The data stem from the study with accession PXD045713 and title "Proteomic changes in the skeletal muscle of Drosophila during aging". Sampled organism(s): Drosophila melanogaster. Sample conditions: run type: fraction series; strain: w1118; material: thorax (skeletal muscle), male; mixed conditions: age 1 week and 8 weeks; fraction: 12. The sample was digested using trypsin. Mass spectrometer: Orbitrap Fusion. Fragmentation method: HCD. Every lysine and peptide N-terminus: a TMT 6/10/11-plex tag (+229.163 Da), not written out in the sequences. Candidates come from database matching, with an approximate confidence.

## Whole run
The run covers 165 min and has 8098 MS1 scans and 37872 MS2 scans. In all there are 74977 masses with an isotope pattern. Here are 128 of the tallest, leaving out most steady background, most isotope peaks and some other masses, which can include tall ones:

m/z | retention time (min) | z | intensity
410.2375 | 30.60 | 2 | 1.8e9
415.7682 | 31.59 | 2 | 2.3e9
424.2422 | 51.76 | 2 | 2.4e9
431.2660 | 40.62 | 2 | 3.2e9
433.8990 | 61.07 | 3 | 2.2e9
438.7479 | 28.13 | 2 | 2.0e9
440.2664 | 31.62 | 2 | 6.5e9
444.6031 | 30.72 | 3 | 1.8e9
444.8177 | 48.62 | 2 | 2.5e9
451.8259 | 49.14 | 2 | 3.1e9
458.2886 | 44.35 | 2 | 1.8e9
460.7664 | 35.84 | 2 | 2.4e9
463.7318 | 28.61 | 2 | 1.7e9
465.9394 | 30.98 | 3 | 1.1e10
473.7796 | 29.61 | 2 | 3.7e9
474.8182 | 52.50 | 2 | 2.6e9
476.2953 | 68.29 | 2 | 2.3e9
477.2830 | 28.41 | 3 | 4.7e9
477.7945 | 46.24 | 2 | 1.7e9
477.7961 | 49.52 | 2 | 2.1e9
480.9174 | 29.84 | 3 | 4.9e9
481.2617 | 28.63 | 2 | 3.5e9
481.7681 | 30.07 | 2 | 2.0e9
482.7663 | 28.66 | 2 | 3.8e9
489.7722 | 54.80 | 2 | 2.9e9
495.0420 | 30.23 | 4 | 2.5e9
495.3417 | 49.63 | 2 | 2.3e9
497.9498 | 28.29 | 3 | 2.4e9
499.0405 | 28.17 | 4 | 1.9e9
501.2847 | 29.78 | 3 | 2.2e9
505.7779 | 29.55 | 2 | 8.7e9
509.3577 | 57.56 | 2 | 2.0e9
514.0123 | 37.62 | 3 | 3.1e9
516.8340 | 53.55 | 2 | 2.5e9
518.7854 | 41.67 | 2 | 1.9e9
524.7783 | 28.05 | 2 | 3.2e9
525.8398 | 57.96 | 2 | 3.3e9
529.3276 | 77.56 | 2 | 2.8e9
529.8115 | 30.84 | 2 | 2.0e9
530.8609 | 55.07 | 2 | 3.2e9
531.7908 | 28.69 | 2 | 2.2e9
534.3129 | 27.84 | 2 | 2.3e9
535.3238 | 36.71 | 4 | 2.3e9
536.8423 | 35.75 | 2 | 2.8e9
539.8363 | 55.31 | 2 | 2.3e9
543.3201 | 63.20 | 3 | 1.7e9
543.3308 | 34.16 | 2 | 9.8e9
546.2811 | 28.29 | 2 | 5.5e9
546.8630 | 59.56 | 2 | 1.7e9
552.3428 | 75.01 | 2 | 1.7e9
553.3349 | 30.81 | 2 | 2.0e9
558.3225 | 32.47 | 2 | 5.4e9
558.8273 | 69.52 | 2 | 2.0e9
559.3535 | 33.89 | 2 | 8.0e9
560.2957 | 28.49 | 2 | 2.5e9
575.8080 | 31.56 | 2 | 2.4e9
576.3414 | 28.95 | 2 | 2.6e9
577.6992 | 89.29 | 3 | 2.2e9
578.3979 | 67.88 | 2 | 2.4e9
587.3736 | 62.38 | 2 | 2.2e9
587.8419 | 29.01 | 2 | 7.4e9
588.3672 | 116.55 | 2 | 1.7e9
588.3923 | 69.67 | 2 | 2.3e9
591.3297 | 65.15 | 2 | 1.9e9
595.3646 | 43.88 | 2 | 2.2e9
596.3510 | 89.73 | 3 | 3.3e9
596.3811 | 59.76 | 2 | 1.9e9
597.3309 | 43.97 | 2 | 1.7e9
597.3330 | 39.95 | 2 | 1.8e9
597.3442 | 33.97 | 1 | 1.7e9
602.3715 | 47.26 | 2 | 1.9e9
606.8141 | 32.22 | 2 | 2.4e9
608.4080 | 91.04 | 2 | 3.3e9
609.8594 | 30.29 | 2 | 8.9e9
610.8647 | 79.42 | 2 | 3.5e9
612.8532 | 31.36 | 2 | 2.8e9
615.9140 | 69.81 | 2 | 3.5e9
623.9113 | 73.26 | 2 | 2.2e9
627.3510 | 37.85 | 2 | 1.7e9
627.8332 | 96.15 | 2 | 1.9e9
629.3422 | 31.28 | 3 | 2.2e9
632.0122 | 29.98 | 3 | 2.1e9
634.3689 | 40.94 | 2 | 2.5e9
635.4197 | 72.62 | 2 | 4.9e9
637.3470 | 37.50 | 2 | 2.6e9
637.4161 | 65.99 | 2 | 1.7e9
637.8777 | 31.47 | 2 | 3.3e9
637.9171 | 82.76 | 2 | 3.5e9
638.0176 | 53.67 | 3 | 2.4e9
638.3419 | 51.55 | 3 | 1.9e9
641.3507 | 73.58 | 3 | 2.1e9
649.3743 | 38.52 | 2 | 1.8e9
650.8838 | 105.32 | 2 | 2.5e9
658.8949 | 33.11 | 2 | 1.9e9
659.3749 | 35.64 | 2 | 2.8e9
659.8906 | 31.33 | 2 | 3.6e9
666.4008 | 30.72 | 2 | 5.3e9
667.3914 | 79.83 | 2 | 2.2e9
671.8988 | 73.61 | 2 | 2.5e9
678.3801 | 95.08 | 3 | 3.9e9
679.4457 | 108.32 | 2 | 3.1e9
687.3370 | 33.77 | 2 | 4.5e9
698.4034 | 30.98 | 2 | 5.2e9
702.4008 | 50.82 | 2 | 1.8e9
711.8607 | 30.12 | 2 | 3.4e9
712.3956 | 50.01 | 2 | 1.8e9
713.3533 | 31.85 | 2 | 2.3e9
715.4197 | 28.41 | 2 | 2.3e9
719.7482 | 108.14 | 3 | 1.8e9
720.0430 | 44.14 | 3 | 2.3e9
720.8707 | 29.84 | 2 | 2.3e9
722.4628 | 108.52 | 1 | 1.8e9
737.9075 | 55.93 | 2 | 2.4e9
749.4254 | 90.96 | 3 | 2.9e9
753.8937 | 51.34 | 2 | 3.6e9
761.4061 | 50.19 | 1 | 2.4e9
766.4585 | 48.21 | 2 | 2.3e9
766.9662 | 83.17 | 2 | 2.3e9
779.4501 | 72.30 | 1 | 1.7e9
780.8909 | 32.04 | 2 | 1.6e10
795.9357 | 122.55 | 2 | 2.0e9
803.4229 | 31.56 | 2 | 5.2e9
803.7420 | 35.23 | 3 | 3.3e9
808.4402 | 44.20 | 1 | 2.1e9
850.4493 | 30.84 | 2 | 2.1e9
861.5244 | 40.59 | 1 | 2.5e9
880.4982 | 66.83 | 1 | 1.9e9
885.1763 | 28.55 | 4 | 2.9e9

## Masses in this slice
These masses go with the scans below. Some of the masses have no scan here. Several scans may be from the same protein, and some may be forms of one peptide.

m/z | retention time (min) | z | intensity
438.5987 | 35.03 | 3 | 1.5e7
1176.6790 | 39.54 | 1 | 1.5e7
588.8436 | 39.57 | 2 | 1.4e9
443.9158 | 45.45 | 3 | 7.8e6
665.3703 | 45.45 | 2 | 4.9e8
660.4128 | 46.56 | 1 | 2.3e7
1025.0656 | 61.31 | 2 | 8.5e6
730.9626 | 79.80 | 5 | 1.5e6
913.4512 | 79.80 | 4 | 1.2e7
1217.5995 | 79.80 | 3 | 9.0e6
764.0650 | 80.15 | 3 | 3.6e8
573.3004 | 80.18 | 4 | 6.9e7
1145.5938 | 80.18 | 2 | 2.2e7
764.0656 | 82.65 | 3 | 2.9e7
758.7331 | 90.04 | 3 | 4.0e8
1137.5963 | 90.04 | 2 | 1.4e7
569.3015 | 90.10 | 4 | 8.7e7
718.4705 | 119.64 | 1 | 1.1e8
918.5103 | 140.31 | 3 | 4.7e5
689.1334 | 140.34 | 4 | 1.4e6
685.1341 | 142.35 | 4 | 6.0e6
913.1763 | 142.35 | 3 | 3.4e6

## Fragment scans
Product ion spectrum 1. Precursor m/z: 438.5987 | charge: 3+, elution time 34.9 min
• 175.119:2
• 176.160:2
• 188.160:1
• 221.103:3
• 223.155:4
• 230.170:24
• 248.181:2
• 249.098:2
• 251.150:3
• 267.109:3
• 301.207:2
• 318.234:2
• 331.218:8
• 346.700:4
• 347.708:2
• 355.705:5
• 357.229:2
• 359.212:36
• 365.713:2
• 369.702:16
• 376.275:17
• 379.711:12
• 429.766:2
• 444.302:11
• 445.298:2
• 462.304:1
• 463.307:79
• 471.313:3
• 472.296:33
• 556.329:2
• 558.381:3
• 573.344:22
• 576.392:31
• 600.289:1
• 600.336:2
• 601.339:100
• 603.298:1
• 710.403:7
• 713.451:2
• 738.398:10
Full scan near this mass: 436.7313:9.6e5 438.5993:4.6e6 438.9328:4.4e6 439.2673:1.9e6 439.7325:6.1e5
Top hit: EIEHLSK, 0.99
Interpreted peaks: b3 601.339; y2 463.307; b1 359.212; b2 472.296; y3 576.392; intact tag 230.170; a3 573.344; y1 376.275; b4++ 369.702; a2 444.302; b4 738.398; a1 331.218; a4 710.403; y2-H2O++ 223.155; y3-H2O 558.381; int(HL) 251.150; int(EH) 267.109; y4++ 357.229; y4 713.451; int(EH-H2O) 249.098; y2-H2O 445.298

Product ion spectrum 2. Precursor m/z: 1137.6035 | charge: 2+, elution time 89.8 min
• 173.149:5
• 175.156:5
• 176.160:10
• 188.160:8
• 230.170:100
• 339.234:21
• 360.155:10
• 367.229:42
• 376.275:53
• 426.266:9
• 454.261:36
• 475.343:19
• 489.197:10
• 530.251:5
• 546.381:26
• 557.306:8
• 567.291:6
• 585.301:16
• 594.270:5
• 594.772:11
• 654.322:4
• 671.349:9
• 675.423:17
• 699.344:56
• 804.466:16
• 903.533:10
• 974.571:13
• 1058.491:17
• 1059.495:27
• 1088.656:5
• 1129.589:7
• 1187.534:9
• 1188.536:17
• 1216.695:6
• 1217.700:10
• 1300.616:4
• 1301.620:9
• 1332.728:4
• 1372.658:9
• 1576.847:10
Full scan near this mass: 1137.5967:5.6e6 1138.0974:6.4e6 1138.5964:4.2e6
Top hit: HSMNPFDEIAVEEAVK, 0.90
Interpreted peaks: intact tag 230.170; b4 699.344; y1 376.275; b1 367.229; b2 454.261; y3 546.381; a1 339.234; y2 475.343; y4 675.423; b7 1058.491; y5 804.466; b3 585.301; y7 974.571; int(PFD) 360.155; int(PFDE) 489.197; y6 903.533; a2 426.266; a4 671.349; b8 1187.534; a3 557.306; b3-H2O 567.291; y9 1216.695; b8++ 594.270; b9 1300.616

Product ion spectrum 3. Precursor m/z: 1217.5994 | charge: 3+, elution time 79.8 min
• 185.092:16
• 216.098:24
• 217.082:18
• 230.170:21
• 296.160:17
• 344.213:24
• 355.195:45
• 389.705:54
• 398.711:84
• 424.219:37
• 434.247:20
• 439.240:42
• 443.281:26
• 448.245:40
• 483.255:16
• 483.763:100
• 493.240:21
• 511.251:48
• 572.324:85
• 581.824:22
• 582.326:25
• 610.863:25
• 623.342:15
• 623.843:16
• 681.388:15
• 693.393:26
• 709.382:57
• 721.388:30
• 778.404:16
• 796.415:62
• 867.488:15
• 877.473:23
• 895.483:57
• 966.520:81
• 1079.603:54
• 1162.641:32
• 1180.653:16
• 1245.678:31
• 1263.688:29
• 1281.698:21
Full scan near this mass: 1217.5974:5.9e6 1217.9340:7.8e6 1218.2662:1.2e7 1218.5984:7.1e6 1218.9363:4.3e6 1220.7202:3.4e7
Top hit: NVEHSVALTTPPTQSPLPSMTASGADENLNQQS, 0.90
Interpreted peaks: b7++ 483.763; b3 572.324; b5++ 398.711; b7 966.520; b5 796.415; b4 709.382; b6 895.483; b8 1079.603; b5-H2O++ 389.705; int(PPTQS) 511.251; b4++ 355.195; b6-H2O++ 439.240; b6++ 448.245; int(PPTQ) 424.219; b9-H2O 1162.641; b10-H2O 1263.688; b2 443.281; b9-H2O++ isotope 582.326; y2-H2O 216.098; b1 344.213; b6-H2O 877.473; b9-H2O++ 581.824; b10 1281.698; intact tag 230.170; y2-NH3 217.082; int(TPP) 296.160; b5-H2O 778.404; b9 1180.653; int(SP) 185.092; a4 681.388; a6 867.488

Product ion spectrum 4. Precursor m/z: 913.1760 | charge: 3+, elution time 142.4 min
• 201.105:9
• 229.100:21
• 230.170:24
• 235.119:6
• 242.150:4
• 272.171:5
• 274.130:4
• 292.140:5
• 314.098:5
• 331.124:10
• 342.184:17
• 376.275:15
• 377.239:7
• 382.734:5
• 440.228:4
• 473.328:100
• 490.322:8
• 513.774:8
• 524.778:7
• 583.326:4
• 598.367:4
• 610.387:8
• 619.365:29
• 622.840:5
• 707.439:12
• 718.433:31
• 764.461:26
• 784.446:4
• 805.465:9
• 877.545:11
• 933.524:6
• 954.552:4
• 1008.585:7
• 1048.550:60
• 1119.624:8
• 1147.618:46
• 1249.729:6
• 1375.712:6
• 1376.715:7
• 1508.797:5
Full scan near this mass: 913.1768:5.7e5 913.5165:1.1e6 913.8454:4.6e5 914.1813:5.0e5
Top hit: FLEVSQDVPMIIQMIGPHPK, 0.99
Interpreted peaks: y2 473.328; b7 1048.550; b8 1147.618; b4 718.433; b3 619.365; y5 764.461; intact tag 230.170; int(PM) 229.100; int(PMI) 342.184; y1 376.275; y4 707.439; y6 877.545; int(SQD) 331.124; int(PM-CO) 201.105; b5 805.465; b2 490.322; y3 610.387; y8-NH3 1119.624; b1 377.239; b10 isotope 1376.715; y7 1008.585; b6 933.524; b10 1375.712; int(PH) 235.119; y9 1249.729; int(GPH) 292.140; y5++ 382.734; int(PMIIQ) 583.326; int(IQ) 242.150

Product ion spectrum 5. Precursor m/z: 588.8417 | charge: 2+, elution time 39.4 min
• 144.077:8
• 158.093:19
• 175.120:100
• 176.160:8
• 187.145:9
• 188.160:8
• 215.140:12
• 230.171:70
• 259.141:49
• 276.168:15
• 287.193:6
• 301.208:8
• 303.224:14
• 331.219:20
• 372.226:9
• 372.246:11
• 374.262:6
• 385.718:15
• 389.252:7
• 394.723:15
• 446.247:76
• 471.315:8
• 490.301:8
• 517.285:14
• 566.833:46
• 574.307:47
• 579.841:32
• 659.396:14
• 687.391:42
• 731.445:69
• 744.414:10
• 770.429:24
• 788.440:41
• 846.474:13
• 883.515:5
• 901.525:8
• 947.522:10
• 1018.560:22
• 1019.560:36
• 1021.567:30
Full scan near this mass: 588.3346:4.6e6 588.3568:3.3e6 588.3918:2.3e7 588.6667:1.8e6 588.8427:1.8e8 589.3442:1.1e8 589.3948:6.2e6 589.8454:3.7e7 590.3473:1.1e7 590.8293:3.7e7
Top hit: TDAGLTITR, 0.99
Interpreted peaks: y1 175.120; b2 446.247; intact tag 230.171; y7 731.445; y2-NH3 259.141; b4 574.307; b5 687.391; b6 788.440; precursor-H2O++ 579.841; b6-H2O 770.429; b1 331.219; y1-NH3 158.093; y2 276.168; b3 517.285; a1 303.224; a5 659.396; y8 846.474; int(LT) 215.140; y3-NH3 372.226; int(LT-CO) 187.145; y4 490.301; b7 901.525; y3 389.252; b7-H2O 883.515

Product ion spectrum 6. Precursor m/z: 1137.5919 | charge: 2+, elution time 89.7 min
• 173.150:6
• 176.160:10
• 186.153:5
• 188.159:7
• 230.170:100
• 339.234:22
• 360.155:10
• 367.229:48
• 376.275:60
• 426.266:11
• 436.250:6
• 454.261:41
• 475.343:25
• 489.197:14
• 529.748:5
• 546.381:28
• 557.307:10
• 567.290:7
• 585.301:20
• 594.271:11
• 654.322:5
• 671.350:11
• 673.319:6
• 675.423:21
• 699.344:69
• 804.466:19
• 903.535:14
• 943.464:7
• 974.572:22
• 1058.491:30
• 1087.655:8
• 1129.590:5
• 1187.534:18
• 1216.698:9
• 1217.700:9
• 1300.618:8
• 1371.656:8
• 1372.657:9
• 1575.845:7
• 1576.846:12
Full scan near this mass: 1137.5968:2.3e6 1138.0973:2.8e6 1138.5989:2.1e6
The same precursor as scan 2 and at about the same time. Recurring here: scan 2's y1, y2, y3, y4, y5, y6, y7 and y9.
Top hit: HSMNPFDEIAVEEAVK, 0.99
Interpreted peaks: intact tag 230.170; b4 699.344; y1 376.275; b1 367.229; b2 454.261; b7 1058.491; y3 546.381; y2 475.343; a1 339.234; y7 974.572; y4 675.423; b3 585.301; y5 804.466; b8 1187.534; int(PFDE) 489.197; y6 903.535; y12 isotope 1576.846; b8++ 594.271; a4 671.350; a2 426.266; int(PFD) 360.155; a3 557.307; y9 isotope 1217.700; y9 1216.698; b10 isotope 1372.657; b9 1300.618; b10 1371.656; y8 1087.655; b3-H2O 567.290; y12 1575.845; b6 943.464; int(PFDEIA) 673.319; b2-H2O 436.250

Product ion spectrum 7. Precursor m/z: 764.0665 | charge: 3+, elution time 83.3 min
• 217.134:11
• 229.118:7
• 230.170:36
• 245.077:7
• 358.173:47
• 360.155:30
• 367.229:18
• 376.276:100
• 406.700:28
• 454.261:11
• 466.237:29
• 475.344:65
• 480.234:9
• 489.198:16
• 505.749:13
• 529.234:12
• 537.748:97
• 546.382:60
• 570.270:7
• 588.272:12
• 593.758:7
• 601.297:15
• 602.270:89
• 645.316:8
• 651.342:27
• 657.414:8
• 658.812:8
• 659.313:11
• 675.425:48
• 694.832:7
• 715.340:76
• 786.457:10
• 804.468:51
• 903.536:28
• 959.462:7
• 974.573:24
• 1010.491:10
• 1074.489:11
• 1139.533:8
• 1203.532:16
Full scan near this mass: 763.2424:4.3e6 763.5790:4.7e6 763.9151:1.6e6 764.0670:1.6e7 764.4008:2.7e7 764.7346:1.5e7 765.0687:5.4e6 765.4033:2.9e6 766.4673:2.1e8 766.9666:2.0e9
Against scan 2, this peptide measures about 15.99 Da heavier. The peaks in common include scan 2's b2, y1, y2, y3, y4, y5, y6 and y7. Moved by the same mass, divided by the ion's charge: scan 2's b3 to 601.297, b4 to 715.340, b7 to 1074.489, b8 to 1203.532, b8++ to 602.270.
Top hit: HSM[+15.9949]NPFDEIAVEEAVK, 0.99
Interpreted peaks: y1 376.276; b7++ 537.748; b8++ 602.270; b4 715.340; y2 475.344; y3 546.382; y5 804.468; y4 675.425; b4++ 358.173; intact tag 230.170; int(PFD) 360.155; y6 903.536; b5++ 406.700; b4-CH4SO 651.342; y7 974.573; b1 367.229; b8 1203.532; int(PFDE) 489.198; b3 601.297; b7-NH3++ 529.234; b9++ isotope 659.313; b2 454.261; b7 1074.489; y5-H2O 786.457; b7-CH4SO 1010.491; b6++ 480.234; y4-H2O 657.414; b8-CH4SO 1139.533; b9++ 658.812; b6 959.462; int(DE) 245.077; b8-NH3++ 593.758; int(VE) 229.118

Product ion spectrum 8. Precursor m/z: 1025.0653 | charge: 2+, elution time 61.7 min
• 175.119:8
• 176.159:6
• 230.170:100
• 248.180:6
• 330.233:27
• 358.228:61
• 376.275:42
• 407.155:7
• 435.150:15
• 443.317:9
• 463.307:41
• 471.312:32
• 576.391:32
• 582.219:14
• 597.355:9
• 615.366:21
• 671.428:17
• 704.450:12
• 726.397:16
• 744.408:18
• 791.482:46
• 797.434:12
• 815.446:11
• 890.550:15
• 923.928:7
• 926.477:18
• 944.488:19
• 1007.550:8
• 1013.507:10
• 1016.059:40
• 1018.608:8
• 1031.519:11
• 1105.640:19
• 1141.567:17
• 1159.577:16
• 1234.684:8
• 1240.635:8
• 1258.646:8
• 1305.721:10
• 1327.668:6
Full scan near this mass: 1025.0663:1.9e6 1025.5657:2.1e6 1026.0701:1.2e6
Top hit: TNAGYVTVVDEPPTK, 0.60
Interpreted peaks: intact tag 230.170; y1 376.275; precursor-H2O++ 1016.059; y4 671.428

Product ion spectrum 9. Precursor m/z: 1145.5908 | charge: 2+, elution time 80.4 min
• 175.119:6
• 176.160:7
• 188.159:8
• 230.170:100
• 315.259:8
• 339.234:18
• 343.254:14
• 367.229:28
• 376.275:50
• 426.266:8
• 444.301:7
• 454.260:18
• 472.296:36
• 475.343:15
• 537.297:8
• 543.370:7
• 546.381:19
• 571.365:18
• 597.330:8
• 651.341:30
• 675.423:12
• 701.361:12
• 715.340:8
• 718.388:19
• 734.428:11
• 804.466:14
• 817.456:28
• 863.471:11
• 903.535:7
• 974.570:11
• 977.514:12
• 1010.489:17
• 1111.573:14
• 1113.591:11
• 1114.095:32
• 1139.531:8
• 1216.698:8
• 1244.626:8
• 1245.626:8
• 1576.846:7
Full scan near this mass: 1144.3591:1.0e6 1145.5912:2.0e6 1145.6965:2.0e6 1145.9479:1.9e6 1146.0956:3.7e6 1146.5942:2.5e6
Same neutral mass as scan 7, at another charge, but 3 min earlier. Recurring here: scan 7's b4, y1, y2, y3, y4, y5, y6 and y7.
Top hit: HSM[+15.9949]NPFDEIAVEEAVK, 0.99
Interpreted peaks: intact tag 230.170; y1 376.275; b4-CH4SO 651.341; b1 367.229; y3 546.381; b2 454.260; a1 339.234; b7-CH4SO 1010.489; y2 475.343; y5 804.466; y4 675.423; y7 974.570; precursor-CH4SO++ 1113.591; y9 1216.698; b8-CH4SO 1139.531; b3-CH4SO 537.297; b4 715.340; a2 426.266; y6 903.535

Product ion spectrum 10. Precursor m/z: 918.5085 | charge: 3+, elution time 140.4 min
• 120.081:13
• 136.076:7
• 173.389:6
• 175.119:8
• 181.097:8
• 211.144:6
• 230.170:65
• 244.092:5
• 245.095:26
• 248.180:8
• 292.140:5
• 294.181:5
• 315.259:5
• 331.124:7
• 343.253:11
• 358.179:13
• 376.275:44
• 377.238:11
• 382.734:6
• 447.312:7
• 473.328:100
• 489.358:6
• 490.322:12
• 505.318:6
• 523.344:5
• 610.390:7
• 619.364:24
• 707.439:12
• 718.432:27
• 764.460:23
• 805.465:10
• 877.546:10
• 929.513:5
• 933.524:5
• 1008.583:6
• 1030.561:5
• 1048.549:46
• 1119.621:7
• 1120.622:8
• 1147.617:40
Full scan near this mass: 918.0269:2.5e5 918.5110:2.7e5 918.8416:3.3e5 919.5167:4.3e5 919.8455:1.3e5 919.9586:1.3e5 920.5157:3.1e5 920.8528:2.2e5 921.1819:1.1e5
Compared with scan 4, this peptide measures about 16.00 Da heavier. Recurring here: that scan's y1, y2, y3, y4, y5, y5++, y6 and y7.
Top hit: FLEVSQDVPM[+15.9949]IIQMIGPHPK, 0.98
Interpreted peaks: y2 473.328; intact tag 230.170; b7 1048.549; y1 376.275; b8 1147.617; b4 718.432; int(PM[+15.9949]) 245.095; b3 619.364; y5 764.460; F immonium 120.081; int(PM[+15.9949]I) 358.179; y4 707.439; b2 490.322; b1 377.238; b5 805.465; y6 877.546; y8-NH3 isotope 1120.622; y3 610.390; int(SQD) 331.124; y8-NH3 1119.621; y5++ 382.734; y7 1008.583; b6 933.524; int(QD) 244.092; int(GPH) 292.140

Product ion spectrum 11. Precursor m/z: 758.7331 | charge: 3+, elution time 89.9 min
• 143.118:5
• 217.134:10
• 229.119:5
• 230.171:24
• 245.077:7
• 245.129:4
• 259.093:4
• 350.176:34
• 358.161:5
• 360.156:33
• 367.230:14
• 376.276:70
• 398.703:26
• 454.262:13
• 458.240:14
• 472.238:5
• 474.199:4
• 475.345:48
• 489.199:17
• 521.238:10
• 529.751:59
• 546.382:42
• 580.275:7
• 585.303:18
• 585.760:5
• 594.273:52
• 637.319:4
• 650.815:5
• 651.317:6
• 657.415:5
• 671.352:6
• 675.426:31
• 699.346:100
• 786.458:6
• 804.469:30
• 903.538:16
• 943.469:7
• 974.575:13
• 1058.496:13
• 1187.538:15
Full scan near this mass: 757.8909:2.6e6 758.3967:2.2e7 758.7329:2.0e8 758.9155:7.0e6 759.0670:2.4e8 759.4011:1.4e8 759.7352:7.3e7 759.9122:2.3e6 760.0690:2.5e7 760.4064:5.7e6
The same neutral mass as scan 6, at another charge and at about the same time. The peaks in common include that scan's b8++, y1, y2, y3, y4, y5, y6 and y7.
Top hit: HSMNPFDEIAVEEAVK, 0.99
Interpreted peaks: b4 699.346; y1 376.276; b7++ 529.751; b8++ 594.273; y2 475.345; y3 546.382; b4++ 350.176; int(PFD) 360.156; y4 675.426; y5 804.469; b5++ 398.703; intact tag 230.171; b3 585.303; int(PFDE) 489.199; y6 903.538; b8 1187.538; b1 367.230; y7 974.575; b7 1058.496; b2 454.262; int(PF-CO) 217.134; b7-NH3++ 521.238; int(DE) 245.077; b6 943.469; y5-H2O 786.458; a4 671.352; b9++ isotope 651.317; b6++ 472.238; y4-H2O 657.415; int(VE) 229.119; b8-NH3++ 585.760; int(DEI) 358.161; b9++ 650.815; int(PF) 245.129; int(NPFD) 474.199; int(EE) 259.093

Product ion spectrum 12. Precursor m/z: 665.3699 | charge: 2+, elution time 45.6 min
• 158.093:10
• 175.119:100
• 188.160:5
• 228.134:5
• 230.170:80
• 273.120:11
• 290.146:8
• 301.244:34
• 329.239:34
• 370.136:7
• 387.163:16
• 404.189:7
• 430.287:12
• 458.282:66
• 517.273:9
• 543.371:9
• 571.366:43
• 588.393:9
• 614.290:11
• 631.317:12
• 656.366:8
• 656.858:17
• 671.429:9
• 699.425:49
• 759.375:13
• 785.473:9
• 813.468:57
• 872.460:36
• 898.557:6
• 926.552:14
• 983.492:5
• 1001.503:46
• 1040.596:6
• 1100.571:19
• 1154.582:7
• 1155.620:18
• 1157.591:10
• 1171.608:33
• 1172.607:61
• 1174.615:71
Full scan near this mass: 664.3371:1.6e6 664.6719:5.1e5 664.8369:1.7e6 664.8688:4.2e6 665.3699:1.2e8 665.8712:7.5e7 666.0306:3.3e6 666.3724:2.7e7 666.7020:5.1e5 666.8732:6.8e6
Top hit: VELQNLNDR, 0.99
Interpreted peaks: y1 175.119; intact tag 230.170; b2 458.282; b5 813.468; b4 699.425; y8 1001.503; b3 571.366; y7 872.460; b1 329.239; a1 301.244; b8 1155.620; precursor-NH3++ 656.858; y3-NH3 387.163; b6 926.552; y6 759.375; a2 430.287; y5 631.317; y2-NH3 273.120; y5-NH3 614.290; y1-NH3 158.093; a3 543.371; a4 671.429; a5 785.473; y4 517.273; y2 290.146; precursor-H2O++ 656.366; y3 404.189; b7 1040.596; a6 898.557; y8-H2O 983.492; int(NL) 228.134

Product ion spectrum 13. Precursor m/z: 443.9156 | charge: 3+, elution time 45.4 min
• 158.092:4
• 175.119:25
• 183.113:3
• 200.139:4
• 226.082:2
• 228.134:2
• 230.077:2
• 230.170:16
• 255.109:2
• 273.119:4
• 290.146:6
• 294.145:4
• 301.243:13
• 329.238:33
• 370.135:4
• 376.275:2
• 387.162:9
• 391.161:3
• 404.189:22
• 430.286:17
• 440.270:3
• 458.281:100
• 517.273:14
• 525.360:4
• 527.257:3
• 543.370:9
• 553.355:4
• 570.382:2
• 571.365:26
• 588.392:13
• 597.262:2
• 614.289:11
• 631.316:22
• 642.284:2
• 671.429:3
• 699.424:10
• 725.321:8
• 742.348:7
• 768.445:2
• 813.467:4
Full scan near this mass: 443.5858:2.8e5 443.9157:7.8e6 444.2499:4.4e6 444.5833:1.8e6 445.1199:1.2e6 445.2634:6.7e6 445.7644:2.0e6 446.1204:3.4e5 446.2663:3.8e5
The same neutral mass as scan 12, in a different charge state and at about the same time. The peaks in common include scan 12's b3, b4, b5, y1, y2, y3, y4 and y5.
Top hit: VELQNLNDR, 0.99
Interpreted peaks: b2 458.281; b1 329.238; b3 571.365; y1 175.119; y5 631.316; y3 404.189; a2 430.286; intact tag 230.170; y4 517.273; a1 301.243; y5-NH3 614.289; b4 699.424; y3-NH3 387.162; a3 543.370; y6-NH3 742.348; y2 290.146; b5 813.467; y2-NH3 273.119; int(NL-CO) 200.139; y1-NH3 158.092; b3-H2O 553.355; b2-H2O 440.270; a4 671.429; int(NL) 228.134; int(ND) 230.077

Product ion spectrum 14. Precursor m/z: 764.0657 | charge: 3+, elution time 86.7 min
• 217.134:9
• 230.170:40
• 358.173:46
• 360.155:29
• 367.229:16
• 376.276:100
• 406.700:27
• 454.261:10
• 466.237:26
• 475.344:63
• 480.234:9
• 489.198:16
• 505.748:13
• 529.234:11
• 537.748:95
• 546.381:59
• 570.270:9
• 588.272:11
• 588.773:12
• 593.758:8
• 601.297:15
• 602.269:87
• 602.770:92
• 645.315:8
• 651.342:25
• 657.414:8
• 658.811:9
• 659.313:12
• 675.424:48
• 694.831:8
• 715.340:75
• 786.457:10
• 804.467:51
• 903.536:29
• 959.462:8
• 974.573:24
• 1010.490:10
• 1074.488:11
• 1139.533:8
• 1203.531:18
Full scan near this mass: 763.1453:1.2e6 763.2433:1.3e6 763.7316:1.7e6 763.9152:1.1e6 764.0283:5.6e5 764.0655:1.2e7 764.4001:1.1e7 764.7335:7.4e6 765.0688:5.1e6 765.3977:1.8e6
The same precursor as scan 7, but 3 min later. Recurring here: that scan's b9++, y1, y2, y3, y4, y5, y6 and y7.
Top hit: HSM[+15.9949]NPFDEIAVEEAVK, 0.99
Interpreted peaks: y1 376.276; b7++ 537.748; b8++ isotope 602.770; b8++ 602.269; b4 715.340; y2 475.344; y3 546.381; y5 804.467; y4 675.424; b4++ 358.173; intact tag 230.170; y6 903.536; int(PFD) 360.155; b5++ 406.700; b4-CH4SO 651.342; y7 974.573; b8 1203.531; b1 367.229; int(PFDE) 489.198; b3 601.297; b9++ isotope 659.313; b7-NH3++ 529.234; b7 1074.488; y5-H2O 786.457; b2 454.261; b7-CH4SO 1010.490; b9++ 658.811; b6++ 480.234; b8-CH4SO 1139.533; b6 959.462; y4-H2O 657.414; b8-NH3++ 593.758

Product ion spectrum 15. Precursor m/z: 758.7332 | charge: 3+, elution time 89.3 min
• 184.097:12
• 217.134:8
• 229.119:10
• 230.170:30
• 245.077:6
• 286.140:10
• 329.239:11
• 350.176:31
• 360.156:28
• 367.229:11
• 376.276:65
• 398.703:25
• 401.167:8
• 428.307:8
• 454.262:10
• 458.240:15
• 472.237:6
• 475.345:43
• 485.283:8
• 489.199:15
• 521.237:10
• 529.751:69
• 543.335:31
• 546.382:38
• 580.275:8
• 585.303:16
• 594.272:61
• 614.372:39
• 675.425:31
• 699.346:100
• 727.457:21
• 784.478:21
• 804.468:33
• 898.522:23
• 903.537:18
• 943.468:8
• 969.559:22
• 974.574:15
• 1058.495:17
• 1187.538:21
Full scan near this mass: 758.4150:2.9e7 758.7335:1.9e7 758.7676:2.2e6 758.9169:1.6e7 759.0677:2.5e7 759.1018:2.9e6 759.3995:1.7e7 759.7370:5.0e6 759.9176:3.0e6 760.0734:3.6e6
Same precursor as scan 11. The peaks in common include scan 11's b8++, y1, y2, y3, y4, y5, y6 and y7.
Top hit: HSMNPFDEIAVEEAVK, 0.99
Interpreted peaks: b4 699.346; b7++ 529.751; y1 376.276; b8++ 594.272; y2 475.345; y3 546.382; y5 804.468; y4 675.425; b4++ 350.176; intact tag 230.170; int(PFD) 360.156; b5++ 398.703; b8 1187.538; y6 903.537; b7 1058.495; b3 585.303; y7 974.574; int(PFDE) 489.199; b1 367.229; b7-NH3++ 521.237; b2 454.262; int(VE) 229.119; b6 943.468; b6++ 472.237; int(DE) 245.077

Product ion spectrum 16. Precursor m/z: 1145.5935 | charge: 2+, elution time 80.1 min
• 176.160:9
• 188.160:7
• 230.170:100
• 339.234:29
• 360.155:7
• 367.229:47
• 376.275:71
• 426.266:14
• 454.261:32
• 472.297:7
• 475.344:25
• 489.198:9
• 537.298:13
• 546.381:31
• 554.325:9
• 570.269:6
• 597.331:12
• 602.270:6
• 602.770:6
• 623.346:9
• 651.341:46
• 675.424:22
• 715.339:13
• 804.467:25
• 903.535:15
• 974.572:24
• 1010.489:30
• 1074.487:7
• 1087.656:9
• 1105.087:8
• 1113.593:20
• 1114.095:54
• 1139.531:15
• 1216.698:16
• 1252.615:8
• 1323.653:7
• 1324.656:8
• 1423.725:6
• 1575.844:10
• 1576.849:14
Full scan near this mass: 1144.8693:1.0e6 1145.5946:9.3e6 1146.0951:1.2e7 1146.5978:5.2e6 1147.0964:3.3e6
The same neutral mass as scan 14, in a different charge state, but 7 min earlier. Recurring here: that scan's b8++, y1, y2, y3, y4, y5, y6 and y7.
Top hit: HSM[+15.9949]NPFDEIAVEEAVK, 0.99
Interpreted peaks: intact tag 230.170; y1 376.275; b1 367.229; b4-CH4SO 651.341; b2 454.261; y3 546.381; b7-CH4SO 1010.489; a1 339.234; y2 475.344; y5 804.467; y7 974.572; y4 675.424; precursor-CH4SO++ 1113.593; y9 1216.698; y6 903.535; b8-CH4SO 1139.531; y12 isotope 1576.849; a2 426.266; b3-CH4SO 537.298; b4 715.339; y12 1575.844; y8 1087.656; int(PFDE) 489.198; b9-CH4SO 1252.615; b10-CH4SO isotope 1324.656; b10-CH4SO 1323.653; int(PFD) 360.155; b7 1074.487; b8++ isotope 602.770; b8++ 602.270

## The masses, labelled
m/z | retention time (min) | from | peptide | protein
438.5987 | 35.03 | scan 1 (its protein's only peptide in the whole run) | EIEHLSK | trsn (rests on one peptide)
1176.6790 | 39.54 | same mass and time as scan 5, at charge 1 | TDAGLTITR | Etfb
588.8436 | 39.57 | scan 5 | TDAGLTITR | Etfb
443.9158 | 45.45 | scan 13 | VELQNLNDR | Lam
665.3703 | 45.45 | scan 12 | VELQNLNDR | Lam
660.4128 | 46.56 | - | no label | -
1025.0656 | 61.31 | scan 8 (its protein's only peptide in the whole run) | TNAGYVTVVDEPPTK (uncertain) | CG12592 (or a close relative), if the peptide is right (rests on one peptide)
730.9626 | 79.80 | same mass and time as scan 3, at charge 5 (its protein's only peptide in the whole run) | NVEHSVALTTPPTQSPLPSMTASGADENLNQQS | tau (rests on one peptide)
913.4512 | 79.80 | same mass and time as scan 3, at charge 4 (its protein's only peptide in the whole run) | NVEHSVALTTPPTQSPLPSMTASGADENLNQQS | tau (rests on one peptide)
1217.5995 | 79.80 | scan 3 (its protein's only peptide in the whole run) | NVEHSVALTTPPTQSPLPSMTASGADENLNQQS | tau (rests on one peptide)
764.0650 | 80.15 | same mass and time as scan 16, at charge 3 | HSM[+15.9949]NPFDEIAVEEAVK | Etfb
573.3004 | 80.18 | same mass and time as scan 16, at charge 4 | HSM[+15.9949]NPFDEIAVEEAVK | Etfb
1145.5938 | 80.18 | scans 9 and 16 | HSM[+15.9949]NPFDEIAVEEAVK | Etfb
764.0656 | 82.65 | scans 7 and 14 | HSM[+15.9949]NPFDEIAVEEAVK | Etfb
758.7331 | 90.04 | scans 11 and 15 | HSMNPFDEIAVEEAVK | Etfb
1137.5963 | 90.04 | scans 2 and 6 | HSMNPFDEIAVEEAVK | Etfb
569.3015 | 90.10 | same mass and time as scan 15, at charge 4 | HSMNPFDEIAVEEAVK | Etfb
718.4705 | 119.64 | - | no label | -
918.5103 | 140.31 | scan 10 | FLEVSQDVPM[+15.9949]IIQMIGPHPK | RH25557p (Q8MSS4)
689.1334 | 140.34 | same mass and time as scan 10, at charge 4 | FLEVSQDVPM[+15.9949]IIQMIGPHPK | RH25557p (Q8MSS4)
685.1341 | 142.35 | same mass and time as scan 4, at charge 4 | FLEVSQDVPMIIQMIGPHPK | RH25557p (Q8MSS4)
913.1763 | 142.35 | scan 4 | FLEVSQDVPMIIQMIGPHPK | RH25557p (Q8MSS4)

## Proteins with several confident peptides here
- Scans 2, 5, 6, 7, 9, 11, 14, 15 and 16: 2 peptides of Electron transfer flavoprotein subunit beta (Etfb, Q8MR58). These scans cover residues 35-50 and 155-163 of its 254 residues.